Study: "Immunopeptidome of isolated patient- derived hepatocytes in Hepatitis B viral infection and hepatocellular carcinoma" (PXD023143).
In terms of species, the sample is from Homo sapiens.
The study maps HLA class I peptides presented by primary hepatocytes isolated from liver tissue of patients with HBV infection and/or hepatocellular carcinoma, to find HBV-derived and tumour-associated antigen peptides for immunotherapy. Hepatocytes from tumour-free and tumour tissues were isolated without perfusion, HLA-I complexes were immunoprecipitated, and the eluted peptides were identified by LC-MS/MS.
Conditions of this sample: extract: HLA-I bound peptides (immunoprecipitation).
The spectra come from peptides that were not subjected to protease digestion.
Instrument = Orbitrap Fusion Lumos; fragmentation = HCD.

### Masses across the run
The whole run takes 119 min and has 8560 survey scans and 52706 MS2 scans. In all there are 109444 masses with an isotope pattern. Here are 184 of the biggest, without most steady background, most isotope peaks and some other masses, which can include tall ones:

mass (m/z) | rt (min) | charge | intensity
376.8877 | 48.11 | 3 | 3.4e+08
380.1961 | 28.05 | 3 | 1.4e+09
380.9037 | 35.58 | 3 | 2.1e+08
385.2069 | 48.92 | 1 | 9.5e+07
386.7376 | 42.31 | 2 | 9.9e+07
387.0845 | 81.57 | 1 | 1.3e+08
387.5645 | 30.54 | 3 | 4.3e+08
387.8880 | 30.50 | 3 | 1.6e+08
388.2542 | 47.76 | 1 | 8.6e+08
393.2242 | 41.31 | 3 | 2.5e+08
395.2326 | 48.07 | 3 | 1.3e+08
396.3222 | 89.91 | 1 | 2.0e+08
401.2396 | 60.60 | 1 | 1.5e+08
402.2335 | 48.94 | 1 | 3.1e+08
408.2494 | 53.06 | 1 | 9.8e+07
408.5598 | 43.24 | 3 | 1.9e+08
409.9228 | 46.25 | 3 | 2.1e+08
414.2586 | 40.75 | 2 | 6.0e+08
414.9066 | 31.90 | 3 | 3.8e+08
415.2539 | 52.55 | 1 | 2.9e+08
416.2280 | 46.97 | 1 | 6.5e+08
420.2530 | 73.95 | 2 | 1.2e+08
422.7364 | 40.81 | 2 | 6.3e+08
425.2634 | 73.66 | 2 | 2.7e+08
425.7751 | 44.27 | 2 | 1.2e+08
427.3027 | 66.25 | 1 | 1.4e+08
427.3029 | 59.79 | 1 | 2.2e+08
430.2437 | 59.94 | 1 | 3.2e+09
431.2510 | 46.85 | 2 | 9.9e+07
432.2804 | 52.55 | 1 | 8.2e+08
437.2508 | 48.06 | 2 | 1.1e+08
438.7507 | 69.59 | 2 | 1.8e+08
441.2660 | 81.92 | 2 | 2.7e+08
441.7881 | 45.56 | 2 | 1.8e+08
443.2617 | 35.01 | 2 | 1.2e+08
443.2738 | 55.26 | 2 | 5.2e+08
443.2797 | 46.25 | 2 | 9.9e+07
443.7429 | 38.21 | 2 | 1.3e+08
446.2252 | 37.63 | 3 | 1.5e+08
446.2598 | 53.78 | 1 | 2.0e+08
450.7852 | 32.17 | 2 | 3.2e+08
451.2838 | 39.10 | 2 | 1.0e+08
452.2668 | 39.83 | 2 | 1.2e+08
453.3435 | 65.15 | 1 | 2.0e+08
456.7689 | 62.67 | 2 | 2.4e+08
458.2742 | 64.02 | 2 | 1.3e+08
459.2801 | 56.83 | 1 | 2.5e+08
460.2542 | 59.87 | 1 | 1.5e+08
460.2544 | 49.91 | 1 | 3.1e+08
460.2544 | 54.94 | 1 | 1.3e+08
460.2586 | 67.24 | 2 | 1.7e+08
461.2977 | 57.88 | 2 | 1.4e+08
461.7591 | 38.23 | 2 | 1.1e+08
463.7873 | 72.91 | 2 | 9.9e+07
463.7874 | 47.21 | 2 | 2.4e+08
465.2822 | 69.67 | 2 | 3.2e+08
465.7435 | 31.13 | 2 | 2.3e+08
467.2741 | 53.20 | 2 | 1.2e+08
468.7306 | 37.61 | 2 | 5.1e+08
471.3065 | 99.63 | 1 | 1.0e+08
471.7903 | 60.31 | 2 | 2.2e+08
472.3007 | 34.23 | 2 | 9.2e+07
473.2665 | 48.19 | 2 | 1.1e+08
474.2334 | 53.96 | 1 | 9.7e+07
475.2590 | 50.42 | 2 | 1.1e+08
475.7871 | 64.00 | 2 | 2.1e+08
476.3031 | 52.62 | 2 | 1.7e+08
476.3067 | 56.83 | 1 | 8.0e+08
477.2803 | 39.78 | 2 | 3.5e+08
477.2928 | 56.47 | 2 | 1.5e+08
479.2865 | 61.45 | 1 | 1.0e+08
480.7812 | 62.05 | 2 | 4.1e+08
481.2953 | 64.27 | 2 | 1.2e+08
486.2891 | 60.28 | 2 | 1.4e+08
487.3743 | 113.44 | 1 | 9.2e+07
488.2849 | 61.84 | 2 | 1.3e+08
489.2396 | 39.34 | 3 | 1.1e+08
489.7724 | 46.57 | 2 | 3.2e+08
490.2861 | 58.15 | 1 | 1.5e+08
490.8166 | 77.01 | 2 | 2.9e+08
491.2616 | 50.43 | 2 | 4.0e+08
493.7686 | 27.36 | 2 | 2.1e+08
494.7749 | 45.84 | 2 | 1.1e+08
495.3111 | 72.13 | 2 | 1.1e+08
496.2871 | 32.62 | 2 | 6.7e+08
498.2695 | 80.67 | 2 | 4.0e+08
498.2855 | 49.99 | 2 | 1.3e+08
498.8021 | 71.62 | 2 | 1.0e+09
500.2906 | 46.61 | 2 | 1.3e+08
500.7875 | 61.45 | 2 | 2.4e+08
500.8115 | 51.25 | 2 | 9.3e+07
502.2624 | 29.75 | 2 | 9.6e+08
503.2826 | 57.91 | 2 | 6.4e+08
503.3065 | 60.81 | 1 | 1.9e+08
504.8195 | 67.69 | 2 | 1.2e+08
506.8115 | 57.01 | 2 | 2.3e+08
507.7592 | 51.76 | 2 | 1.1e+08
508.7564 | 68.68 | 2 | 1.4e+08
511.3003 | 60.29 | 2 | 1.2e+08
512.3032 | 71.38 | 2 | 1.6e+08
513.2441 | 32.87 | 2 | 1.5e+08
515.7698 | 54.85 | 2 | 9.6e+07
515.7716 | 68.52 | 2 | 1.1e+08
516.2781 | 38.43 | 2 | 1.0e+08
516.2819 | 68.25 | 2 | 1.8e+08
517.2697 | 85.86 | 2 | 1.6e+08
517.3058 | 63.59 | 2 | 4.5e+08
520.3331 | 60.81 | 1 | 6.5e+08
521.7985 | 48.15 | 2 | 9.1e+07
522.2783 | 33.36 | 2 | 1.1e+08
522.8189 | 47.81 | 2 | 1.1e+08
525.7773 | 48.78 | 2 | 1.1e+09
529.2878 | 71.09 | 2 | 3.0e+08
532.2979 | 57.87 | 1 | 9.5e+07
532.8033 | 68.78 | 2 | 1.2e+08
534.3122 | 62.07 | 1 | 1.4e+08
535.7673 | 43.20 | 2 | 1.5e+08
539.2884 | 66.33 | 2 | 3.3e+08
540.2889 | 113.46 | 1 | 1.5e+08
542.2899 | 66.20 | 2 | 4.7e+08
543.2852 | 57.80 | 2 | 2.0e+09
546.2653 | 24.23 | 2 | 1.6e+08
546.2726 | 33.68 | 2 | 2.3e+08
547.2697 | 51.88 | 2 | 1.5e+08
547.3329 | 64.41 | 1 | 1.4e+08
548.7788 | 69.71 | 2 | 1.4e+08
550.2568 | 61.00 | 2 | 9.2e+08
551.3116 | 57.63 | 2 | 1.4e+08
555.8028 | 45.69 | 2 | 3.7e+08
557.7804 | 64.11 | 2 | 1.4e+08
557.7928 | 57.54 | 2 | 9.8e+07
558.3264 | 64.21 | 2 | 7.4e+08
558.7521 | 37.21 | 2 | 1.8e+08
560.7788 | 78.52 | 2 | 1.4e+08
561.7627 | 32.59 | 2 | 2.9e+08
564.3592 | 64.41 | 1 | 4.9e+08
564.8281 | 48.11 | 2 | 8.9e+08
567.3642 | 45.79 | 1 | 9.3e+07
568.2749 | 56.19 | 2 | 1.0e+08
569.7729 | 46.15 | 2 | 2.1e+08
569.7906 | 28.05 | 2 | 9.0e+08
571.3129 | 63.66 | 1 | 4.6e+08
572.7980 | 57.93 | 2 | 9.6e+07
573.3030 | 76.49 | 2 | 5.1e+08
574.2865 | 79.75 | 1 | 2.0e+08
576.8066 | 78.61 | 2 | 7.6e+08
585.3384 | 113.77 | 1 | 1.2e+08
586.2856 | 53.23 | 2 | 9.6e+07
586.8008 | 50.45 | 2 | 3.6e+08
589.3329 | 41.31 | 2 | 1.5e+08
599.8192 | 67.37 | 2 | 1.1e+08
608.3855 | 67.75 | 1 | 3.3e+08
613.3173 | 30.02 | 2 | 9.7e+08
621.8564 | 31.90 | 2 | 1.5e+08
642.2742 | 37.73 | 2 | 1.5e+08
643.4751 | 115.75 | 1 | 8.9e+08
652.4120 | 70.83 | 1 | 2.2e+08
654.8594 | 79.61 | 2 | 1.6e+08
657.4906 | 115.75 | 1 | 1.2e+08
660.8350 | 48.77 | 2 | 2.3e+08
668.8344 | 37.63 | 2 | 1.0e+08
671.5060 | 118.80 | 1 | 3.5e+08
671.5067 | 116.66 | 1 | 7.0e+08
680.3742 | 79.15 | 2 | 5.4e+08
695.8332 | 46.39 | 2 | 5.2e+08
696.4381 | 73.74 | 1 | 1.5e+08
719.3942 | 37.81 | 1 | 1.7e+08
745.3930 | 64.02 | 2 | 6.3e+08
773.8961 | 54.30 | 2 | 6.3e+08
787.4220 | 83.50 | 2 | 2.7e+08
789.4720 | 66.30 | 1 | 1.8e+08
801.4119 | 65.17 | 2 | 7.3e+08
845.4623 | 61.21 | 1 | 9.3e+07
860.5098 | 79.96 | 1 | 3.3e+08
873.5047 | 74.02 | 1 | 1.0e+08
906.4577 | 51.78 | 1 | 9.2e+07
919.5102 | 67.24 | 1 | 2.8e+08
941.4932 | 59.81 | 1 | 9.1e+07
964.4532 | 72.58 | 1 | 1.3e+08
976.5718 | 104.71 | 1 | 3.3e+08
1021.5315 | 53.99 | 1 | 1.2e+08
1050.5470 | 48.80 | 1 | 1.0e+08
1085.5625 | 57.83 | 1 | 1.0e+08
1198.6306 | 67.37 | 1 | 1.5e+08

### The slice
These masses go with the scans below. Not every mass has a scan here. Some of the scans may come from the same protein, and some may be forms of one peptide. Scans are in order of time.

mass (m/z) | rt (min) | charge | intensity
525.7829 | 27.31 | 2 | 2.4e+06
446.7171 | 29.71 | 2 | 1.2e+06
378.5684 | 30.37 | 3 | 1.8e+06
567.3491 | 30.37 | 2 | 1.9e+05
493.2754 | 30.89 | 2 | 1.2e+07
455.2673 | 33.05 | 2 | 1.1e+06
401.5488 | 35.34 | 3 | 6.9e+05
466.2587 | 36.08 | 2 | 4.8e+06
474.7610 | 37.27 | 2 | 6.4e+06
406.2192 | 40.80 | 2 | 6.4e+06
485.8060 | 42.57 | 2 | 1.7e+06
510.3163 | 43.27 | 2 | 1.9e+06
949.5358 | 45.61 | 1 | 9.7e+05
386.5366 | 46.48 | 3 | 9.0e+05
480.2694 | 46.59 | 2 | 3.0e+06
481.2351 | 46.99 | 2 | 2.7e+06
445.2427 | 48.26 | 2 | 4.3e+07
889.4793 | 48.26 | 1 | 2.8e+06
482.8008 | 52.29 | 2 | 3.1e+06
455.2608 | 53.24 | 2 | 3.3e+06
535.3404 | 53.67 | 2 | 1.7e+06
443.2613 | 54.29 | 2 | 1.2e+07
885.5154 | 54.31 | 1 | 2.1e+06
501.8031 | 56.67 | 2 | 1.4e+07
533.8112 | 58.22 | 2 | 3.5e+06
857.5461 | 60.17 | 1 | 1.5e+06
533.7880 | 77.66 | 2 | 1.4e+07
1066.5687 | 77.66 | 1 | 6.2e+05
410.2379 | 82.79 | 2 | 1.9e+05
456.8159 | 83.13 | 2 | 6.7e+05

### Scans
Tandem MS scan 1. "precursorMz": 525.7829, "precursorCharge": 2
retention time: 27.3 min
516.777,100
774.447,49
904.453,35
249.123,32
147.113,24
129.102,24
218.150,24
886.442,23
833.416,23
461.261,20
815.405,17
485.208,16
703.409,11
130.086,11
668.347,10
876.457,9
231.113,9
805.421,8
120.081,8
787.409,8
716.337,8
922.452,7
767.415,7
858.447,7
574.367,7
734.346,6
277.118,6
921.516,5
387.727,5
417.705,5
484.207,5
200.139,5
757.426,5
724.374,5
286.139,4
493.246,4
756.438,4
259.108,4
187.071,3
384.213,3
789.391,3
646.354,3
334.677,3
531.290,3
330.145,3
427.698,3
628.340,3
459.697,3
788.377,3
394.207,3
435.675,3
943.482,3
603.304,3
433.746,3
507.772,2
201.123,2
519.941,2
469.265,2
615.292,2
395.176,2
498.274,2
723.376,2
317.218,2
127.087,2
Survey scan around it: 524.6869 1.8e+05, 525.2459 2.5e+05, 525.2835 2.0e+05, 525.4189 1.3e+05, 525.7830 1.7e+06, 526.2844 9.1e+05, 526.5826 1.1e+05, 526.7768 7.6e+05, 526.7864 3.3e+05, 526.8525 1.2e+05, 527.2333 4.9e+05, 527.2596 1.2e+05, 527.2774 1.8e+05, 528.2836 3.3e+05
Marked peaks: prec-H2O(2+) (516.78) | y7 (774.45) | b8 (904.45) | a2 (249.12) | y1 (147.11) | y1-H2O (129.10) | y2 (218.15) | b8-H2O (886.44) | b7 (833.42) | y8(2+) (461.26) | b7-H2O (815.41) | y6 (703.41) | y1-NH3 (130.09) | a8 (876.46) | a7 (805.42) | imm. F (120.08) | b6-H2O (716.34) | y5 (574.37) | b6 (734.35) | b2 (277.12) | y8 (921.52) | y7(2+) (387.73) | y2-H2O (200.14) | y7-NH3 (757.43) | y7-H2O (756.44) | b2-H2O (259.11) | b3-H2O (330.15) | y2-NH3 (201.12) | b5-H2O (615.29) | y3 (317.22)
Putative peptide: EFAERTVAK (firm, 99%)
Apparently also in the isolation window: DAVVHEVQR [z=2] - b2 (187.07) | b3 (286.14) | y4 (531.29) | y5 (668.35) | y6 (767.42)

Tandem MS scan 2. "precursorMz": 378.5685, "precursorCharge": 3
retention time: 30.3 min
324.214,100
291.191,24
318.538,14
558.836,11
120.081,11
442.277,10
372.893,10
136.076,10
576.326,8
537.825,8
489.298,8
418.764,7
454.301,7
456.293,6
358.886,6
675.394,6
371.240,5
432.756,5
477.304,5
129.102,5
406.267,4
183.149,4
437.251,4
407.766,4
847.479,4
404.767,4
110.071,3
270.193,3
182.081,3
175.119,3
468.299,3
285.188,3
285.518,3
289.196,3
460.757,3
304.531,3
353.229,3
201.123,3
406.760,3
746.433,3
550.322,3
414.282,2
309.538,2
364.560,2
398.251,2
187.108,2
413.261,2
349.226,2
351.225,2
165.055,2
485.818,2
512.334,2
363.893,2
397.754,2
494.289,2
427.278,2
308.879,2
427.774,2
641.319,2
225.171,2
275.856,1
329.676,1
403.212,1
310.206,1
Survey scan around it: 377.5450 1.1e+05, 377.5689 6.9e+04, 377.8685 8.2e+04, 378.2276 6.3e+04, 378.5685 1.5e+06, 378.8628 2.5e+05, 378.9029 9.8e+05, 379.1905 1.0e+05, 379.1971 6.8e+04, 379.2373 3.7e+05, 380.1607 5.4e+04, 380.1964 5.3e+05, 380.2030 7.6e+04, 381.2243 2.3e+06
Marked peaks: b4 (442.28) | prec-NH3(3+) (372.89) | imm. Y (136.08) | y4-NH3 (576.33) | y8(2+) (489.30) | b7-NH3(2+) (418.76) | y5-NH3 (675.39) | b3 (371.24) | y7(2+) (432.76) | y3 (437.25) | y7-NH3 (847.48) | b2 (270.19) | y1 (182.08) | b8-NH3(2+) (468.30) | b3-H2O (353.23) | y6-NH3 (746.43) | a4 (414.28) | b6(2+) (349.23) | b7(2+) (427.28)
Putative peptide: RITAVRRVY (firm, 99%)

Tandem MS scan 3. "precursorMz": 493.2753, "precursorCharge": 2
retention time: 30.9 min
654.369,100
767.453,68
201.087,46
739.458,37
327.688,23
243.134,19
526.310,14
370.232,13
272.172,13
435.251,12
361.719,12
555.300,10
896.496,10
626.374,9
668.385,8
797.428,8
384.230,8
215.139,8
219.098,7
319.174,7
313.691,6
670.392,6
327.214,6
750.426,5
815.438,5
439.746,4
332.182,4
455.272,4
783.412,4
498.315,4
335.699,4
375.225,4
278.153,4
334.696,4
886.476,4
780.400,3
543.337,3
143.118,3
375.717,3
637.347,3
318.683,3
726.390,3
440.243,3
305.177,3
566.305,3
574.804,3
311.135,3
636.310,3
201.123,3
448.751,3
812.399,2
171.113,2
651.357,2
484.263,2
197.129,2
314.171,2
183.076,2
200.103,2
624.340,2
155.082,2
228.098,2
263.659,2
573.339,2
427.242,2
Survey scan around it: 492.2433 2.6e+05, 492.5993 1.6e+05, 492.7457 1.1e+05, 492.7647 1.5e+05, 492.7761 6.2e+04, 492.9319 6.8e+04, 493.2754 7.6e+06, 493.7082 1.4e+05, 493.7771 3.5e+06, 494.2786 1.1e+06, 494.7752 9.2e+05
Marked peaks: b6 (654.37) | b7 (767.45) | y2-H2O (201.09) | a7 (739.46) | b6(2+) (327.69) | int(LE) (243.13) | b5 (526.31) | b8 (896.50) | a6 (626.37) | y7-H2O (797.43) | b7(2+) (384.23) | int(LE-CO) (215.14) | y2 (219.10) | b6-NH3(2+) (319.17) | b3 (327.21) | b7-NH3 (750.43) | y7 (815.44) | b8-H2O(2+) (439.75) | y3 (332.18) | b4 (455.27) | a5 (498.32) | b7-H2O(2+) (375.23) | y8 (886.48) | a2 (143.12) | b7-NH3(2+) (375.72) | b6-NH3 (637.35) | b6-H2O(2+) (318.68) | b8-NH3(2+) (440.24) | b8(2+) (448.75) | b2 (171.11) | int(RQAQ) (484.26) | y3-H2O (314.17) | int(QA) (200.10) | b5(2+) (263.66) | int(ARQA) (427.24)
Putative peptide: VARQAQLEA (firm, 99%)

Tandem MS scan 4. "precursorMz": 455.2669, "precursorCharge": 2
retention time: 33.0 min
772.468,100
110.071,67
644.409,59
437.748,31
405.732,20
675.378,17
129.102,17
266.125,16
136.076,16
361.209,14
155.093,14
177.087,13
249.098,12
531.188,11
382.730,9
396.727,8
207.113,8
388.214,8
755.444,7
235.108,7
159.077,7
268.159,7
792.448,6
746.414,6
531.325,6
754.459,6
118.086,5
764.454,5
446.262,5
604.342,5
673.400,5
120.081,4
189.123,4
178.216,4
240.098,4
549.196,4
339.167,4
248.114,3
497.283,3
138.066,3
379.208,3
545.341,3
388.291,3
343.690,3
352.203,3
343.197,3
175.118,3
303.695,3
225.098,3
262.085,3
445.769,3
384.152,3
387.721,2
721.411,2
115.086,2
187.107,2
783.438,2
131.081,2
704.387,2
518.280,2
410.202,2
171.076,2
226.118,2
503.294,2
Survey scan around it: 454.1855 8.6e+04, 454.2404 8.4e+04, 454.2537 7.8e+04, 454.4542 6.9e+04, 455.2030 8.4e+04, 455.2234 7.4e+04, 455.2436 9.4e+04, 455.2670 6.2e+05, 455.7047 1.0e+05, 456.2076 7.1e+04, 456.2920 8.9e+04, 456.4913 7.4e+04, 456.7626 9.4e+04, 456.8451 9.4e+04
Marked peaks: y7 (772.47) | imm. H (110.07) | y6 (644.41) | b2 (266.13) | b6(2+) (361.21) | b2-NH3 (249.10) | b7(2+) (396.73) | b7-NH3(2+) (388.21) | y7-NH3 (755.44) | int(SA) (159.08) | b4(2+) (268.16) | b7 (792.45) | y5 (531.33) | y7-H2O (754.46) | y1 (118.09) | a7 (764.45) | prec-H2O(2+) (446.26) | y2 (189.12) | b2-H2O (248.11) | b3 (379.21) | b6-H2O(2+) (352.20) | b7-H2O(2+) (387.72) | b6 (721.41) | int(VS) (187.11) | int(SA-CO) (131.08) | b6-NH3 (704.39) | b4-NH3 (518.28)
Putative peptide: HQLRVSAV (firm, 99%)
Apparently also in the isolation window: YAATSRQL [z=2] - b2 (235.11) | y4 (503.29) | y5 (604.34) | y6 (675.38) | y7 (746.41)

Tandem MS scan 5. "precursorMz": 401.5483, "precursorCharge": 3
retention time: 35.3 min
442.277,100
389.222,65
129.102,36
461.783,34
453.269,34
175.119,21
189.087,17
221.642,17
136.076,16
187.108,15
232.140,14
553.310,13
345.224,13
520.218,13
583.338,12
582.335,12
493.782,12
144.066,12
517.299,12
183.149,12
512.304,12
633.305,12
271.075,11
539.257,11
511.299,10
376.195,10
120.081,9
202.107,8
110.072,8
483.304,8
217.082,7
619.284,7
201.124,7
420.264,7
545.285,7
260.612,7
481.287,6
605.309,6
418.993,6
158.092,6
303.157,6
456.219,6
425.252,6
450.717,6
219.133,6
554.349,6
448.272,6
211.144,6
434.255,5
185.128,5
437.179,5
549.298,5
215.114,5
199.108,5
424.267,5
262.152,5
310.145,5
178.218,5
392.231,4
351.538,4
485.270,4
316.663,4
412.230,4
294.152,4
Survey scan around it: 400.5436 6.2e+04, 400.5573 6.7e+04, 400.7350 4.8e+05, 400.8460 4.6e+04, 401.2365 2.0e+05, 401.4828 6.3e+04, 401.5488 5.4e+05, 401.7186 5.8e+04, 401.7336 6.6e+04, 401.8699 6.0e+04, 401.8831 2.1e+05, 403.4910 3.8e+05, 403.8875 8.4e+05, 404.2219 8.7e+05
Marked peaks: y4 (442.28) | y8-CH4SO(2+) (461.78) | y1 (175.12) | a2 (189.09) | y4(2+) (221.64) | y2 (232.14) | y5-NH3 (553.31) | y3 (345.22) | b4 (520.22) | y8(2+) (493.78) | b5 (633.31) | b2 (217.08) | y7(2+) (420.26) | int(M(ox)RLQ) (545.29) | b4(2+) (260.61) | a5 (605.31) | y1-NH3 (158.09) | b4-CH4SO (456.22) | y4-NH3 (425.25) | y2-NH3 (215.11) | y4-H2O (424.27) | y8-NH3(2+) (485.27)
Putative peptide: DTM(ox)RLQPIGR (firm, 99%)

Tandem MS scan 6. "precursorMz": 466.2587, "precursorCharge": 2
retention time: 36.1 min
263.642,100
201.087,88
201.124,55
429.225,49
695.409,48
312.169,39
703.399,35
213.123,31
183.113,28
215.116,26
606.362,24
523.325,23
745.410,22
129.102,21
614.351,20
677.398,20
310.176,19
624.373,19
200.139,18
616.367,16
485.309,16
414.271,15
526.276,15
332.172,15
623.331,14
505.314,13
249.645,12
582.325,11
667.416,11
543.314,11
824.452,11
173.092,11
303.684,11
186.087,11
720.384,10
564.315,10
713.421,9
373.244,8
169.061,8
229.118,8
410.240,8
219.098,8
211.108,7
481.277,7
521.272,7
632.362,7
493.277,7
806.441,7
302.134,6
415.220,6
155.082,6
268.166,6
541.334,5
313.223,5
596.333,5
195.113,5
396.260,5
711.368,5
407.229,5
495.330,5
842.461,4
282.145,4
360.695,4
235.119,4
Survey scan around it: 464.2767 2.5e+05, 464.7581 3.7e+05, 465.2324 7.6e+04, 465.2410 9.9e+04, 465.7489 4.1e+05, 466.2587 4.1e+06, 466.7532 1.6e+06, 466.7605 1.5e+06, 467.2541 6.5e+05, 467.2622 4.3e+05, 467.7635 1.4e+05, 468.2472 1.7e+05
Marked peaks: y2-H2O (201.09) | a2 (201.12) | b7-H2O (695.41) | y7 (703.40) | b5-H2O (523.33) | y6-H2O (614.35) | b6-H2O (624.37) | int(AKIT) (414.27) | b8-H2O (824.45) | b7 (713.42) | b2 (229.12) | b4-H2O (410.24) | y2 (219.10) | b2-H2O (211.11) | y6 (632.36) | int(TAE) (302.13) | int(ITAE) (415.22) | b5 (541.33) | int(AKI) (313.22) | b8 (842.46) | b3-H2O (282.15)
Putative peptide: EVAKITAEA (firm, 98%)

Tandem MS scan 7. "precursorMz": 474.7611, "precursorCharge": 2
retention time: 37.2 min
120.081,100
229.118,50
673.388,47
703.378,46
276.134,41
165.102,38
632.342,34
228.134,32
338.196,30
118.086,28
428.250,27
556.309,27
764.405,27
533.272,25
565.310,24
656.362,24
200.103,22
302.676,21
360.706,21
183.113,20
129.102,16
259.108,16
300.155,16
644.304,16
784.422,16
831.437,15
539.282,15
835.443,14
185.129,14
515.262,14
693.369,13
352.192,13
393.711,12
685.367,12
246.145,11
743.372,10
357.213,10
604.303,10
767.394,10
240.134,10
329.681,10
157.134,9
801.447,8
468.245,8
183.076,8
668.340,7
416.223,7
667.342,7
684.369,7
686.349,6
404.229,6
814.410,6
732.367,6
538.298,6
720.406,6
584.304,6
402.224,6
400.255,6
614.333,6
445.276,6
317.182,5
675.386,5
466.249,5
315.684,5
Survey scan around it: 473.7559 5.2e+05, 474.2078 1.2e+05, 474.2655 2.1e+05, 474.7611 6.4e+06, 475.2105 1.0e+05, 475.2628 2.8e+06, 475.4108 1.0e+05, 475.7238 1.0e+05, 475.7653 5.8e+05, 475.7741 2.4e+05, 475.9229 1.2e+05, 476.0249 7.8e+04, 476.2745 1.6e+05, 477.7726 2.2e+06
Marked peaks: imm. F (120.08) | y2-NH3 (229.12) | y6 (673.39) | b6 (703.38) | b2 (276.13) | b5 (632.34) | y2-H2O (228.13) | y1 (118.09) | int(KEVA) (428.25) | b4 (533.27) | y6-NH3 (656.36) | int(AQ) (200.10) | b2-NH3 (259.11) | y3-NH3 (300.16) | y7-NH3 (784.42) | b7 (831.44) | b4-H2O (515.26) | b6(2+) (352.19) | b6-H2O (685.37) | y2 (246.15) | int(KEV) (357.21) | y7 (801.45) | b7(2+) (416.22) | b6-NH3 (686.35) | b3 (404.23) | b7-NH3 (814.41) | b5-H2O (614.33) | y3 (317.18) | a6 (675.39) | prec-NH3(2+) (466.25)
Putative peptide: FQKEVAQV (firm, 99%)

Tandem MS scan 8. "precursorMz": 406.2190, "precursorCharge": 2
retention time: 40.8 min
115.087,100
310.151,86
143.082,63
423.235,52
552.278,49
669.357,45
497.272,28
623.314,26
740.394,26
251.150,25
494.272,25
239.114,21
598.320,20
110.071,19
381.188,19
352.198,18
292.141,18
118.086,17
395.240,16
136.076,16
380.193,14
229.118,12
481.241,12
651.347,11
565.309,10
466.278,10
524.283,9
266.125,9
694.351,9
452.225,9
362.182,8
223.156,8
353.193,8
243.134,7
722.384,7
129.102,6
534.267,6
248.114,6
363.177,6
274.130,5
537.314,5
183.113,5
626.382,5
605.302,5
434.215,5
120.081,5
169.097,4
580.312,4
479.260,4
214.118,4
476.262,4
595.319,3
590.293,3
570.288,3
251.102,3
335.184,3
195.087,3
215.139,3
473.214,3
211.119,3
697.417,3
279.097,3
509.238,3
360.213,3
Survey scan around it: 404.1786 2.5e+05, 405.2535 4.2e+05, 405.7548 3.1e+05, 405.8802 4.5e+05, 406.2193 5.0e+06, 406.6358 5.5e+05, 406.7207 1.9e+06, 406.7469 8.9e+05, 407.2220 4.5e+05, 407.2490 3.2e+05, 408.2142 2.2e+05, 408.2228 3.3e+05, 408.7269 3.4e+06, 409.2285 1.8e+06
Marked peaks: a2 (115.09) | int(ATH) (310.15) | b2 (143.08) | int(ATHL) (423.24) | y6 (669.36) | y4 (497.27) | y7 (740.39) | int(HL) (251.15) | int(TH) (239.11) | y5 (598.32) | imm. H (110.07) | int(AATH) (381.19) | int(THL) (352.20) | int(ATH-H2O) (292.14) | y1 (118.09) | int(HLE) (380.19) | y2-H2O (229.12) | int(THLE) (481.24) | y6-H2O (651.35) | b6 (565.31) | b7 (694.35) | b5 (452.23) | int(HLE-H2O) (362.18) | int(HL-CO) (223.16) | int(LE) (243.13) | y7-H2O (722.38) | a6 (537.31) | b5-H2O (434.22) | y5-H2O (580.31) | y4-H2O (479.26) | b3 (214.12) | y6(2+) (335.18) | int(LE-CO) (215.14) | int(TH-CO) (211.12) | y3 (360.21)
Putative peptide: AAATHLEV (firm, 99%)

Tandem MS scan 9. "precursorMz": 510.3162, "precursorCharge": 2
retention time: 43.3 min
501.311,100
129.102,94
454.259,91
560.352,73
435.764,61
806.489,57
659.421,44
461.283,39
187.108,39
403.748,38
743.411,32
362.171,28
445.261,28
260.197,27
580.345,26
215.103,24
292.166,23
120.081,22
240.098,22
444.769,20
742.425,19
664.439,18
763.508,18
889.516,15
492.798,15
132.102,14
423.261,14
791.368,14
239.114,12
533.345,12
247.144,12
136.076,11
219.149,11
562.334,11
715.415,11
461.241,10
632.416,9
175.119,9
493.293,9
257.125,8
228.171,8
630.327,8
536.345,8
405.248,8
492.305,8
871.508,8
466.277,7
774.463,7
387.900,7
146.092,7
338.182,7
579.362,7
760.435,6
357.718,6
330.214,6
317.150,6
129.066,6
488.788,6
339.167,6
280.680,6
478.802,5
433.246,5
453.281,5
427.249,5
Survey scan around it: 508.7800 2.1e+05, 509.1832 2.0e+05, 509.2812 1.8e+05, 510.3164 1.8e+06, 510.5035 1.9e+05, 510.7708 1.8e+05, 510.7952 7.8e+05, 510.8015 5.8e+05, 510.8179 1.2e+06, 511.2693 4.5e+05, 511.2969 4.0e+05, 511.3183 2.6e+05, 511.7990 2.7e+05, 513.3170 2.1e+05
Marked peaks: prec-H2O(2+) (501.31) | b7-H2O(2+) (435.76) | b6-NH3 (743.41) | y2 (260.20) | b5-NH3 (580.35) | b2-NH3 (240.10) | b7(2+) (444.77) | b6-H2O (742.43) | y5 (664.44) | y6 (763.51) | y1 (132.10) | y3 (423.26) | b2-H2O (239.11) | int(KLYK) (533.35) | imm. Y (136.08) | b2 (257.13) | y4 (536.35) | y3-H2O (405.25) | b7-NH3 (871.51) | b4-H2O (466.28) | b3-H2O (338.18) | b5-H2O (579.36) | b6 (760.44) | b3-NH3 (339.17)
Putative peptide: QQVKLYKL (firm, 99%)

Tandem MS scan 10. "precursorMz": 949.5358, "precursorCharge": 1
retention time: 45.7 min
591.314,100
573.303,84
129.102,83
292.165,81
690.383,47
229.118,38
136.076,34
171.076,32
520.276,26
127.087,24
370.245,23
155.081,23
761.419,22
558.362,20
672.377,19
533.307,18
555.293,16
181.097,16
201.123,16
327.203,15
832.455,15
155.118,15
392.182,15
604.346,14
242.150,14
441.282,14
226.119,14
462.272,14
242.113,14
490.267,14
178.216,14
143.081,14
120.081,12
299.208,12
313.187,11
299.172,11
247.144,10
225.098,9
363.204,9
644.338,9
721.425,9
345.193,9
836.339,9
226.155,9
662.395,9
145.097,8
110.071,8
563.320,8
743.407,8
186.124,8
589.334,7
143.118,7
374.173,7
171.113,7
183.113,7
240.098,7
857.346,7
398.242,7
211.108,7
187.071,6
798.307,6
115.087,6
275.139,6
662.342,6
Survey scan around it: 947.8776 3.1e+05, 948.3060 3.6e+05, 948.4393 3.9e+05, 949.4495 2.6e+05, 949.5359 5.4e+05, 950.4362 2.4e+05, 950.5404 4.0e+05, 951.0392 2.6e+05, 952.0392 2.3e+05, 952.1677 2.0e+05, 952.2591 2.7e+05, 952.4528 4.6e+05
Marked peaks: b5 (591.31) | b5-H2O (573.30) | b6 (690.38) | b2 (229.12) | imm. Y (136.08) | b4 (520.28) | int(KAVA) (370.25) | b7 (761.42) | y6 (558.36) | b6-H2O (672.38) | a2 (201.12) | b8 (832.46) | b3 (392.18) | y3-H2O (242.15) | int(VYKA) (462.27) | int(KAV) (299.21) | int(AVAA) (313.19) | int(YKA) (363.20) | y7 (721.43) | a5 (563.32) | b7-H2O (743.41) | y2-H2O (171.11)
Putative peptide: EVYKAVAAV (firm, 99%)

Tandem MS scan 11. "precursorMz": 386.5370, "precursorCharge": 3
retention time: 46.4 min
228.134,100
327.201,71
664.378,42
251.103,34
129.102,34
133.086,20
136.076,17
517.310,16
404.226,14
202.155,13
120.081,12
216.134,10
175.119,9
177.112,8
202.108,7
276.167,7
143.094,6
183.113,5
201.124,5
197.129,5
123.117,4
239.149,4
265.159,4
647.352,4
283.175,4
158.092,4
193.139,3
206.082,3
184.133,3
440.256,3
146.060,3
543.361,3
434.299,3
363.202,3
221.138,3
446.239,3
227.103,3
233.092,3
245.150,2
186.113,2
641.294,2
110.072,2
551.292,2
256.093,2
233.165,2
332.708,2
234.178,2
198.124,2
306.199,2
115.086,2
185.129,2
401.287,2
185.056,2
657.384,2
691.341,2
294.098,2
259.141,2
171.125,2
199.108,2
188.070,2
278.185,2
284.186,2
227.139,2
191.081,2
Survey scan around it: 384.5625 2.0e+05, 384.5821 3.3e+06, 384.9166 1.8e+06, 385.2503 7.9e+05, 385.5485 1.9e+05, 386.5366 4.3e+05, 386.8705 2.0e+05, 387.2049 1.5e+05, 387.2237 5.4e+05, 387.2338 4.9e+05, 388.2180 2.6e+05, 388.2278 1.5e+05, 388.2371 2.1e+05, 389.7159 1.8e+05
Marked peaks: y5 (664.38) | a2 (251.10) | imm. Y (136.08) | y4 (517.31) | y3 (404.23) | imm. F (120.08) | y1 (175.12) | y2 (276.17) | y5-NH3 (647.35) | y1-NH3 (158.09) | y7(2+) (440.26) | int(SKF) (363.20) | b5 (641.29) | y2-NH3 (259.14)
Putative peptide: DYSKFIQTR (firm, 99%)

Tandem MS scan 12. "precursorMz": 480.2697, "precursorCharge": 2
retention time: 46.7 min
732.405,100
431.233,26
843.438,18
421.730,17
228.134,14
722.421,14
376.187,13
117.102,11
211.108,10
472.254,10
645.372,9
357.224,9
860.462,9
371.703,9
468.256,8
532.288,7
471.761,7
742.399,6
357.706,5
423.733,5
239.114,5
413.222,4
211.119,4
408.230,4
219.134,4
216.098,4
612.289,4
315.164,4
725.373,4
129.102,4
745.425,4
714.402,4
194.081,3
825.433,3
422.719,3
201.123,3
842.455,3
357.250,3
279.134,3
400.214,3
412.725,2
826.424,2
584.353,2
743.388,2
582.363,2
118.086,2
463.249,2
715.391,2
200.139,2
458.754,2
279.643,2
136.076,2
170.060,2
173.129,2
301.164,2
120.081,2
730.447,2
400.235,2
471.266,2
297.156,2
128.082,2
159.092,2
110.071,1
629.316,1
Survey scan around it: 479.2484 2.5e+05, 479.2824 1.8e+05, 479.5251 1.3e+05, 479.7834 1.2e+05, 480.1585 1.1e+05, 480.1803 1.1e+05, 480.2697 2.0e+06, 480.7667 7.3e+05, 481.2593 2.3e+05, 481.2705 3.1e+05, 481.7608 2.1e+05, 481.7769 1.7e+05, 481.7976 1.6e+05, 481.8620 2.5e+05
Marked peaks: y6 (732.41) | y7-NH3 (843.44) | y7-H2O(2+) (421.73) | b2 (228.13) | y3 (376.19) | b2-NH3 (211.11) | y5 (645.37) | int(SIR) (357.22) | y7 (860.46) | y4 (532.29) | int(QS) (216.10) | b3 (315.16) | int(SI) (201.12) | y7-H2O (842.46) | y2 (279.13) | b5 (584.35) | a2 (200.14) | imm. Y (136.08) | int(SI-CO) (173.13) | prec-H2O(2+) (471.27) | b3-H2O (297.16)
Putative peptide: VQSIRPPY (firm, 99%)

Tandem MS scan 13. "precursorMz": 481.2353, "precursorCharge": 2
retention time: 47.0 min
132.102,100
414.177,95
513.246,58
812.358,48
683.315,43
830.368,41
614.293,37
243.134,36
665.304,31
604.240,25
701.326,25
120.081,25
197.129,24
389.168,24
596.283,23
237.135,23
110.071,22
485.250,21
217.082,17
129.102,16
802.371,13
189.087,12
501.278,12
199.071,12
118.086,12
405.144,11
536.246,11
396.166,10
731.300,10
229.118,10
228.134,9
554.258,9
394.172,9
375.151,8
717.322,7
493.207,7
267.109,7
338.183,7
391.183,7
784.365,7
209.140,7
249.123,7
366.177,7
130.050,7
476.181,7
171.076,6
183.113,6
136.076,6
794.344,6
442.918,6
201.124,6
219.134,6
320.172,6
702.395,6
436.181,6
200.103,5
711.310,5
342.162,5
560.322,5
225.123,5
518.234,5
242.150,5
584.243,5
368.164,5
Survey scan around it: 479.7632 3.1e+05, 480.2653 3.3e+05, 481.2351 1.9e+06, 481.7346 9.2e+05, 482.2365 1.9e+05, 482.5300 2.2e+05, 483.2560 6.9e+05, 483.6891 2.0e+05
Marked peaks: y1 (132.10) | b3 (414.18) | b4 (513.25) | b7-H2O (812.36) | b6-H2O (683.32) | b7 (830.37) | b5 (614.29) | y2-H2O (243.13) | b6 (701.33) | imm. F (120.08) | b5-H2O (596.28) | int(HV) (237.14) | imm. H (110.07) | a4 (485.25) | int(SE) (217.08) | a7 (802.37) | int(TS) (189.09) | int(SE-H2O) (199.07) | b3-H2O (396.17) | int(EH) (267.11) | int(HVT) (338.18) | int(HV-CO) (209.14) | a2 (249.12) | int(EHV) (366.18) | int(TS-H2O) (171.08) | int(VT-H2O) (183.11) | int(VT) (201.12) | int(HVT-H2O) (320.17) | b6-H2O(2+) (342.16)
Putative peptide: FEHVTSEI (good, 85%); alternatively something else (speculative, 15%)

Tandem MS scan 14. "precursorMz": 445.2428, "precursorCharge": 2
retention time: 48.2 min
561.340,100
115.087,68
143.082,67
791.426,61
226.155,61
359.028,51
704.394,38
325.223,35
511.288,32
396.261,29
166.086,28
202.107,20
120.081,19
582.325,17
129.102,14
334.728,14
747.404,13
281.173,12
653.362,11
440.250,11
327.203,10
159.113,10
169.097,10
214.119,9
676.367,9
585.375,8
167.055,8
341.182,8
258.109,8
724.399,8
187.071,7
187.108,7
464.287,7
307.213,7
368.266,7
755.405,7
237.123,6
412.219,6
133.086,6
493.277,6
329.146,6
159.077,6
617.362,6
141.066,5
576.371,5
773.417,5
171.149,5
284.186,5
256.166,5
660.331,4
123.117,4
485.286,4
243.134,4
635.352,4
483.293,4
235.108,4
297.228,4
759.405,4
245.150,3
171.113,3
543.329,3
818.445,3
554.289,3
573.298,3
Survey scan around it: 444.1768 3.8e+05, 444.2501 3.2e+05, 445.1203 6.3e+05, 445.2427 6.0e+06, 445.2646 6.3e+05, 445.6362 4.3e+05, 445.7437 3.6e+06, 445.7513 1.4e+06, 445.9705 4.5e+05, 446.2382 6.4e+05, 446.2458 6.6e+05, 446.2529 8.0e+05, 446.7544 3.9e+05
Marked peaks: y5 (561.34) | a2 (115.09) | b2 (143.08) | int(PKV) (325.22) | int(PKVA) (396.26) | y1 (166.09) | imm. F (120.08) | y7 (747.40) | y5(2+) (281.17) | b7 (653.36) | int(DPKV) (440.25) | b3 (214.12) | y6 (676.37) | int(DPK) (341.18) | int(AAD) (258.11) | b8 (724.40) | y4 (464.29) | y2 (237.12) | int(ADPK) (412.22) | b4 (329.15) | b7-H2O (635.35) | y8 (818.45) | b6 (554.29)
Putative peptide: AAADPKVAF (firm, 99%)

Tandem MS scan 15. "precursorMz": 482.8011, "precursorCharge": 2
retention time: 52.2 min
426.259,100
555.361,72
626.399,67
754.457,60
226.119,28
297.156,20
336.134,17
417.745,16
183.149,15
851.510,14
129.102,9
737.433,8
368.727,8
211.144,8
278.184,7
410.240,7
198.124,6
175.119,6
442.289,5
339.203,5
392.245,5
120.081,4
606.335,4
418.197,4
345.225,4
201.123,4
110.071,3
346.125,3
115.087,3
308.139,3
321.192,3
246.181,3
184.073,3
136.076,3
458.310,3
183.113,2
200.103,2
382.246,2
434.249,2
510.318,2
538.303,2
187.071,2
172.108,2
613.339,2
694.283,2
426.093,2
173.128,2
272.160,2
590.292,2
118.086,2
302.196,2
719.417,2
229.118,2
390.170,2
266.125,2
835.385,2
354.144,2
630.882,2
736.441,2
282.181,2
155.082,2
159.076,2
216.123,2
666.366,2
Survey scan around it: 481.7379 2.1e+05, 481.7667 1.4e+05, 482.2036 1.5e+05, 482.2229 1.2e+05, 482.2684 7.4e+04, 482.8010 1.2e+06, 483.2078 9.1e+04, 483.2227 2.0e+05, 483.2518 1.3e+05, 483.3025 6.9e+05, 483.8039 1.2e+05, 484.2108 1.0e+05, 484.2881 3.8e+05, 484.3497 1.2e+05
Marked peaks: y8(2+) (426.26) | y5 (555.36) | y6 (626.40) | y7 (754.46) | int(PQ) (226.12) | int(PQA) (297.16) | y8-NH3(2+) (417.75) | a2 (183.15) | y8 (851.51) | y7-NH3 (737.43) | b2 (211.14) | y5(2+) (278.18) | b4 (410.24) | int(PQ-CO) (198.12) | y1 (175.12) | b3 (339.20) | y3 (345.23) | b3-H2O (321.19) | y4 (458.31) | int(QA) (200.10) | a4 (382.25) | int(QA-CO) (172.11) | int(API) (282.18)
Putative peptide: LPQAPIAVR (firm, 99%)

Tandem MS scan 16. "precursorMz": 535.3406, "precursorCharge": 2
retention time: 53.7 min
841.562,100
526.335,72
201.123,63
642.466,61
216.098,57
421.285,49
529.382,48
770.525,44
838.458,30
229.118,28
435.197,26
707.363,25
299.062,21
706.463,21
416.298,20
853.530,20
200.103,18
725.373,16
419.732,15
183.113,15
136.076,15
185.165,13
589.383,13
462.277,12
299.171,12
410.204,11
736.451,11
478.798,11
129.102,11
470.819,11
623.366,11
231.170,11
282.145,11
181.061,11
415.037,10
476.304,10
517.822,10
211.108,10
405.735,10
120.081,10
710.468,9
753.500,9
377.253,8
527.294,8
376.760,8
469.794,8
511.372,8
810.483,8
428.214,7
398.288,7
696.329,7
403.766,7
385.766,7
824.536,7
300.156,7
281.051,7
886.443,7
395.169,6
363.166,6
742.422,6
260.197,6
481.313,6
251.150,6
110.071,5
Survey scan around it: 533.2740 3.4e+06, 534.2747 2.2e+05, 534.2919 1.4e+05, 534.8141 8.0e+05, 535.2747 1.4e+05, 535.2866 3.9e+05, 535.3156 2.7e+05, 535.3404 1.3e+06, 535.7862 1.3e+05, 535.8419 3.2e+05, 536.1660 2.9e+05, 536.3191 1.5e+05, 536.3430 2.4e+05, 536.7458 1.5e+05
Marked peaks: y7 (841.56) | prec-H2O(2+) (526.34) | a2 (201.12) | y5 (642.47) | y7(2+) (421.29) | y4 (529.38) | y6 (770.53) | b2 (229.12) | y3 (416.30) | int(AQ) (200.10) | int(VAQ) (299.17) | b4-H2O (410.20) | y8(2+) (470.82) | b3-H2O (282.15) | b2-H2O (211.11) | y6-NH3 (753.50) | y6-NH3(2+) (377.25) | b8(2+) (469.79) | y4-H2O (511.37) | b7 (810.48) | b4 (428.21) | y3-H2O (398.29) | y6(2+) (385.77) | y7-NH3 (824.54) | b3 (300.16) | y2 (260.20)
Putative peptide: EVAQIIRKL (firm, 99%)

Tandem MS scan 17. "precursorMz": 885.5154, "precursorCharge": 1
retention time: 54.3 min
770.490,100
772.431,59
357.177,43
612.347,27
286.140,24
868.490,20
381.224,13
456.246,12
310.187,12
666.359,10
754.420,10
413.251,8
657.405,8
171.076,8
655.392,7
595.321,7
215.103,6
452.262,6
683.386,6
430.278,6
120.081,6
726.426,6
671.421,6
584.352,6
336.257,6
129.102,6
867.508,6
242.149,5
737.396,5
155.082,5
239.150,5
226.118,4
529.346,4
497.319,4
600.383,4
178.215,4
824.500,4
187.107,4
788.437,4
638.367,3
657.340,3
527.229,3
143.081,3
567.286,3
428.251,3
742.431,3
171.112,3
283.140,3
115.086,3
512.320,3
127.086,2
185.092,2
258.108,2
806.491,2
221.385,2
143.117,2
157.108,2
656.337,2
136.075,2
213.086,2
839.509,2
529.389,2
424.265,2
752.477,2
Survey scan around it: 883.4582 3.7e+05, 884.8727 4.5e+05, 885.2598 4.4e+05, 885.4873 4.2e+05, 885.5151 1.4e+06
Marked peaks: y8 (770.49) | b4 (357.18) | b6 (612.35) | b3 (286.14) | prec-NH3 (868.49) | b5 (456.25) | b7-NH3 (666.36) | b8 (754.42) | y4-NH3 (413.25) | a7 (655.39) | b6-NH3 (595.32) | b2 (215.10) | b7 (683.39) | y4 (430.28) | a8 (726.43) | y7 (671.42) | a6 (584.35) | prec-H2O (867.51) | int(VAA) (242.15) | b8-NH3 (737.40) | y5 (529.35) | y6 (600.38) | a2 (187.11) | int(AA) (143.08) | a5 (428.25) | int(VA) (171.11) | int(AA-CO) (115.09) | y5-NH3 (512.32) | int(VA-CO) (143.12)
Putative peptide: DVAAVRAAL (firm, 99%)

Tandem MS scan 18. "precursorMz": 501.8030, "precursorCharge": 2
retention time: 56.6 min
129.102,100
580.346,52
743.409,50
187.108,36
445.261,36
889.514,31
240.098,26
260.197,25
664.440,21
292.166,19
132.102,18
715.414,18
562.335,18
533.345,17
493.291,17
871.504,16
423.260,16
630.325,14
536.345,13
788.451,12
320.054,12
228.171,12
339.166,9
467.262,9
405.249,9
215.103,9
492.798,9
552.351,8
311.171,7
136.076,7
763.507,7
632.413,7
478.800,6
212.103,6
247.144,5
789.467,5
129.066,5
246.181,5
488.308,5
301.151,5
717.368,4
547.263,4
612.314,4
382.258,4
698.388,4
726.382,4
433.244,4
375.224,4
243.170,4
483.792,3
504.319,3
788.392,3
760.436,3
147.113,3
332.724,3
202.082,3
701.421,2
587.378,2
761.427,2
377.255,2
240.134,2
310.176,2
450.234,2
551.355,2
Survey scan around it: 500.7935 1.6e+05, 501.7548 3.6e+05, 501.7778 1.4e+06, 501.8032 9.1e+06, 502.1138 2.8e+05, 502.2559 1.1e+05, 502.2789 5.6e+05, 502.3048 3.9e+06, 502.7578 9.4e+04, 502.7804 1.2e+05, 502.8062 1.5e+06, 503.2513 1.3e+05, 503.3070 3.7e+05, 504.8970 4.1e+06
Compared with scan 9, this peptide measures about 17.03 Da lighter. Recurring here: that scan's y1, y2, y3, y4, y5 and y6. Shifted by that mass: that scan's b2 to 240.10, b6 to 743.41.
Marked peaks: b5 (580.35) | b6 (743.41) | b2 (240.10) | y2 (260.20) | y5 (664.44) | int(YK) (292.17) | y1 (132.10) | a6 (715.41) | b5-H2O (562.34) | int(KLYK) (533.35) | prec-NH3(2+) (493.29) | b7 (871.50) | y3 (423.26) | y4 (536.35) | int(VK) (228.17) | b3 (339.17) | b4 (467.26) | y3-H2O (405.25) | prec-H2O(2+) (492.80) | a5 (552.35) | a3 (311.17) | imm. Y (136.08) | y6 (763.51) | a2 (212.10) | y6(2+) (382.26) | b6-NH3 (726.38) | y2-NH3 (243.17) | int(VKLY) (504.32) | y5(2+) (332.72) | b4-NH3 (450.23)
Putative peptide: (pyro)-QQVKLYKL (firm, 99%)
Apparently also in the isolation window: DVSNVIEKV [z=2] - b2 (215.10) | y2 (246.18) | y3 (375.22) | y4 (488.31) | y5 (587.38) | y6 (701.42) | y7 (788.45)

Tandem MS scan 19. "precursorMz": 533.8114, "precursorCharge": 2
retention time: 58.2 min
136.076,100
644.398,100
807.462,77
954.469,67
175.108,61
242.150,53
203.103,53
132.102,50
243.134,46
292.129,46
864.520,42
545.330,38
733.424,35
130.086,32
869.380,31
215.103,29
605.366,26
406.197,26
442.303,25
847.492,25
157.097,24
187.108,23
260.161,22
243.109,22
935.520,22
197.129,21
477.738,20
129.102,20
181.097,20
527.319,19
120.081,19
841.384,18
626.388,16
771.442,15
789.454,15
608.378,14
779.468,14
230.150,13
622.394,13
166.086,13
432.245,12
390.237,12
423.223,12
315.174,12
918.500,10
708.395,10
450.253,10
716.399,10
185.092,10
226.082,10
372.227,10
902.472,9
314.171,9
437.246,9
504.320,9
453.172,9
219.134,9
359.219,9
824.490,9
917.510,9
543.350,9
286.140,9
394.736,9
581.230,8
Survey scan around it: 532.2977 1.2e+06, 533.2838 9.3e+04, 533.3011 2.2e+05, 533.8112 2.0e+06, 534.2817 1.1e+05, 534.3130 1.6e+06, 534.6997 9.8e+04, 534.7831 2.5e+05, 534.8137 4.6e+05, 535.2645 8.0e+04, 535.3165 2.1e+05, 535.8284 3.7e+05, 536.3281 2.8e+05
Marked peaks: imm. Y (136.08) | b6 (644.40) | b7 (807.46) | a2 (175.11) | y2-H2O (242.15) | b2 (203.10) | y1 (132.10) | y2-NH3 (243.13) | int(YQ) (292.13) | y7 (864.52) | b5 (545.33) | y3-NH3 (406.20) | int(TKLV) (442.30) | y7-NH3 (847.49) | y2 (260.16) | b8 (935.52) | b5-H2O (527.32) | b6-H2O (626.39) | b7-H2O (789.45) | a7 (779.47) | int(TK) (230.15) | b4 (432.25) | y3 (423.22) | b8-NH3 (918.50) | b2-H2O (185.09) | int(KLVY) (504.32) | b8-H2O (917.51) | b3-H2O (286.14)
Putative peptide: TTTKLVYQI (firm, 99%)

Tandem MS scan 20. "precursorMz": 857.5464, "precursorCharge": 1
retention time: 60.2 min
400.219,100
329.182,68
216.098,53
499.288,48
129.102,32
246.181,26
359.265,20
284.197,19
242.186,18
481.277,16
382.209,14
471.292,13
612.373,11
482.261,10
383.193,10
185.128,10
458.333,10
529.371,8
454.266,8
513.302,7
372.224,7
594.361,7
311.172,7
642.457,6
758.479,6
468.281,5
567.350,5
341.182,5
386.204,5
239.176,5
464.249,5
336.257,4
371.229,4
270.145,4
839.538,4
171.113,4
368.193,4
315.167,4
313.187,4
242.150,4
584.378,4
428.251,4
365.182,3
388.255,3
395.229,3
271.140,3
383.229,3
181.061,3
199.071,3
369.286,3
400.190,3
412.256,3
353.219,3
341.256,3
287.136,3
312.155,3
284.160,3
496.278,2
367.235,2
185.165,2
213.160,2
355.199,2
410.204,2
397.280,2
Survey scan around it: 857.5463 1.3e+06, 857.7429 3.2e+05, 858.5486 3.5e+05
Marked peaks: b4 (400.22) | b3 (329.18) | b2 (216.10) | b5 (499.29) | y2 (246.18) | y3 (359.27) | int(LAV) (284.20) | int(LK) (242.19) | b5-H2O (481.28) | b4-H2O (382.21) | a5 (471.29) | b6 (612.37) | b5-NH3 (482.26) | b4-NH3 (383.19) | int(LA) (185.13) | y4 (458.33) | y5 (529.37) | a4 (372.22) | b6-H2O (594.36) | y6 (642.46) | prec-H2O (839.54) | int(AV) (171.11) | int(QLA) (313.19) | int(QL) (242.15) | a6 (584.38) | int(QLAV) (412.26) | y3-H2O (341.26) | int(VL-CO) (185.17) | int(VL) (213.16) | int(LAVL) (397.28)
Putative peptide: SQLAVLKV (firm, 99%)

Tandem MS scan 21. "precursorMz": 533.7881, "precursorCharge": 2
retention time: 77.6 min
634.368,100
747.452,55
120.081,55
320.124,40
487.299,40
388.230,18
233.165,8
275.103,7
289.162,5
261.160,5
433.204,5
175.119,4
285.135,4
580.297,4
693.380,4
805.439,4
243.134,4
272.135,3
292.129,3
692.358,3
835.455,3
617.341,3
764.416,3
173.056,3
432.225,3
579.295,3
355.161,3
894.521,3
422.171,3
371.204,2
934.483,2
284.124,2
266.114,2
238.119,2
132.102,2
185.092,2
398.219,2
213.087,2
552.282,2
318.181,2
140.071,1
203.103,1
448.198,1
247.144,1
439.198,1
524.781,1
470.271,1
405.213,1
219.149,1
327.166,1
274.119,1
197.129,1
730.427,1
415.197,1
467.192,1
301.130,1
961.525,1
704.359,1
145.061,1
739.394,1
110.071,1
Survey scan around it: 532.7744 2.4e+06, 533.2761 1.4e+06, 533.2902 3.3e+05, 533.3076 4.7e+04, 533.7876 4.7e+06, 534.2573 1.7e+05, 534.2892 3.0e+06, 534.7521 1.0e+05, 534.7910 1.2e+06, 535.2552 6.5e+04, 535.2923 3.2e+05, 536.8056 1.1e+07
Marked peaks: y5 (634.37) | y6 (747.45) | imm. F (120.08) | b3 (320.12) | y4 (487.30) | y3 (388.23) | int(FL-CO) (233.17) | y2 (289.16) | int(FL) (261.16) | b4 (433.20) | y1 (175.12) | y2-NH3 (272.14) | a3 (292.13) | y5-NH3 (617.34) | b2 (173.06) | y7 (894.52) | y3-NH3 (371.20) | int(GFL) (318.18) | int(FV) (247.14) | prec-H2O(2+) (524.78) | y4-NH3 (470.27) | a4 (405.21) | int(FV-CO) (219.15) | y6-NH3 (730.43) | b4-H2O (415.20) | a2 (145.06)
Putative peptide: DGFLFVVNR (firm, 99%)

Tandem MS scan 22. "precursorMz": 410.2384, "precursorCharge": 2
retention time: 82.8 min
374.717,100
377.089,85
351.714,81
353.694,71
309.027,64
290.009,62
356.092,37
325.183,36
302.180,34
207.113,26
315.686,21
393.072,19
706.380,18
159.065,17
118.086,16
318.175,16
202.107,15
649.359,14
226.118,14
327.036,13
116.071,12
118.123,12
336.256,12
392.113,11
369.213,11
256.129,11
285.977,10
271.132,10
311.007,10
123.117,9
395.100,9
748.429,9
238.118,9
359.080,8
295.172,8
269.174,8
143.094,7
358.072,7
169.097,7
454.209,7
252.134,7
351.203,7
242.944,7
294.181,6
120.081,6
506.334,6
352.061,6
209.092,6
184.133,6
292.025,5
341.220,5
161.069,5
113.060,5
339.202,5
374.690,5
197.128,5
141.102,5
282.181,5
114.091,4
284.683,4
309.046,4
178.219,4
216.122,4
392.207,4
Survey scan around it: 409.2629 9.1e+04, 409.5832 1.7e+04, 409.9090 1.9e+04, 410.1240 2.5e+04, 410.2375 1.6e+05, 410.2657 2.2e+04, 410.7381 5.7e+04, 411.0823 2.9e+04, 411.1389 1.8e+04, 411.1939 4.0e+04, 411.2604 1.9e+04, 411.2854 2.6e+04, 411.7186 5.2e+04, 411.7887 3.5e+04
Marked peaks: -
Putative peptide: unassigned

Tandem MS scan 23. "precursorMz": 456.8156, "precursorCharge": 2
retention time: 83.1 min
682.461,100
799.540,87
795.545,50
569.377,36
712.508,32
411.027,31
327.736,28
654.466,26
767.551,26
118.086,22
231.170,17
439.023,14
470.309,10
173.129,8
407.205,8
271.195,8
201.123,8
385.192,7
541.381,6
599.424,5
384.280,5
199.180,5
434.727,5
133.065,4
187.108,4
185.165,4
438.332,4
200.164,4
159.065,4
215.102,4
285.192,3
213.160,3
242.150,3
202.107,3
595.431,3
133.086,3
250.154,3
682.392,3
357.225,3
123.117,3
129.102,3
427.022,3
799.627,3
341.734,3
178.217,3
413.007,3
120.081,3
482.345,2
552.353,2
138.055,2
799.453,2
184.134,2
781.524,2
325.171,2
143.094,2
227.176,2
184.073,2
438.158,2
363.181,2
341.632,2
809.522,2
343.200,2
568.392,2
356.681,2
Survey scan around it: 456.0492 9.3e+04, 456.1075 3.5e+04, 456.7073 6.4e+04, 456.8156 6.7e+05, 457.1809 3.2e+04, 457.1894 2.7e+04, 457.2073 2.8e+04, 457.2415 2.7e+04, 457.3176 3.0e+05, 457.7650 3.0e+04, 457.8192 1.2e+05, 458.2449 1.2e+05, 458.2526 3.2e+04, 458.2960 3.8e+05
Marked peaks: b6 (682.46) | y7 (799.54) | b7 (795.55) | b5 (569.38) | y6 (712.51) | a6 (654.47) | a7 (767.55) | y1 (118.09) | y2 (231.17) | b4 (470.31) | a2 (173.13) | b2 (201.12) | a5 (541.38) | y5 (599.42) | int(LL-CO) (199.18) | b5(2+) (285.19) | y2-H2O (213.16) | int(SLR) (357.23) | b6(2+) (341.73) | int(LRVL) (482.35) | b5-NH3 (552.35) | y7-H2O (781.52) | int(LL) (227.18)
Putative peptide: ISLRVLLV (firm, 99%)

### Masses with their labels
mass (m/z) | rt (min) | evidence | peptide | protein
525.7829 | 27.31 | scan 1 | EFAERTVAK | TPM4
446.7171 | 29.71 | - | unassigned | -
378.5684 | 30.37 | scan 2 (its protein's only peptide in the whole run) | RITAVRRVY | CSTF3 (rests on one peptide)
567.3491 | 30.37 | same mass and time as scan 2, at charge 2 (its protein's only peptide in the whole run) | RITAVRRVY | CSTF3 (rests on one peptide)
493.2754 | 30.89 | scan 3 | VARQAQLEA | SH3BP5
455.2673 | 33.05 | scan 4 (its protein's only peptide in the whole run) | HQLRVSAV | FBXW8 (rests on one peptide)
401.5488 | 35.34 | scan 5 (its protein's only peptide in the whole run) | DTM(ox)RLQPIGR | RSF1 (rests on one peptide)
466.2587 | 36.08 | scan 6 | EVAKITAEA | NCOA3
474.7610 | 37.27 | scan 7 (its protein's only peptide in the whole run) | FQKEVAQV | NIFK (rests on one peptide)
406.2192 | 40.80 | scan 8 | AAATHLEV | PIGS
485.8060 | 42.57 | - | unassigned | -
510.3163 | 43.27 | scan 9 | QQVKLYKL | GOLGA5
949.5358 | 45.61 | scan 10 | EVYKAVAAV | PIGS
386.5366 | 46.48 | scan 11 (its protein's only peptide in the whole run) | DYSKFIQTR | BRWD3 (rests on one peptide)
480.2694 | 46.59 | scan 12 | VQSIRPPY | NCOA3
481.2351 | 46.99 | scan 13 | FEHVTSEI | PSMD7
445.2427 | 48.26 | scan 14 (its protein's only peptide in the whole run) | AAADPKVAF | NUP50 (rests on one peptide)
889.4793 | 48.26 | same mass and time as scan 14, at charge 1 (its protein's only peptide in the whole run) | AAADPKVAF | NUP50 (rests on one peptide)
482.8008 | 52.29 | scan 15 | LPQAPIAVR | ECHDC2
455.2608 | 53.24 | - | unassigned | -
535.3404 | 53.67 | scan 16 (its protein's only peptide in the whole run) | EVAQIIRKL | CEP104 (rests on one peptide)
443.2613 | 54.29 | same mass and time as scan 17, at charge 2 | DVAAVRAAL | PKLR
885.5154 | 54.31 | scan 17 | DVAAVRAAL | PKLR
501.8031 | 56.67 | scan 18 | (pyro)-QQVKLYKL | GOLGA5
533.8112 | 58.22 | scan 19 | TTTKLVYQI | DNMT1
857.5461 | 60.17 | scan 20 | SQLAVLKV | GOLGA5
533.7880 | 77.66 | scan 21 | DGFLFVVNR | NCOA3
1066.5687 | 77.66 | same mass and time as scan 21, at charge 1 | DGFLFVVNR | NCOA3
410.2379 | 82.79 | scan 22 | unassigned | -
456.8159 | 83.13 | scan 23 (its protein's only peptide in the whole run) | ISLRVLLV | TRAV12-1 (rests on one peptide)

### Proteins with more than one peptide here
- Scans 6, 12 and 21: 3 peptides of Nuclear receptor coactivator 3 (NCOA3, Q9Y6Q9). These scans cover residues 122-130, 697-705 and 845-852 of its 1424 residues.
- Scans 8 and 10: 2 peptides of GPI-anchor transamidase component PIGS (PIGS, Q96S52). These scans cover residues 6-13 and 464-472 of its 555 residues.
- Scans 9, 18 and 20: 2 peptides of Golgin subfamily A member 5 (GOLGA5, Q8TBA6). These scans cover residues 299-306 and 412-419 of its 731 residues.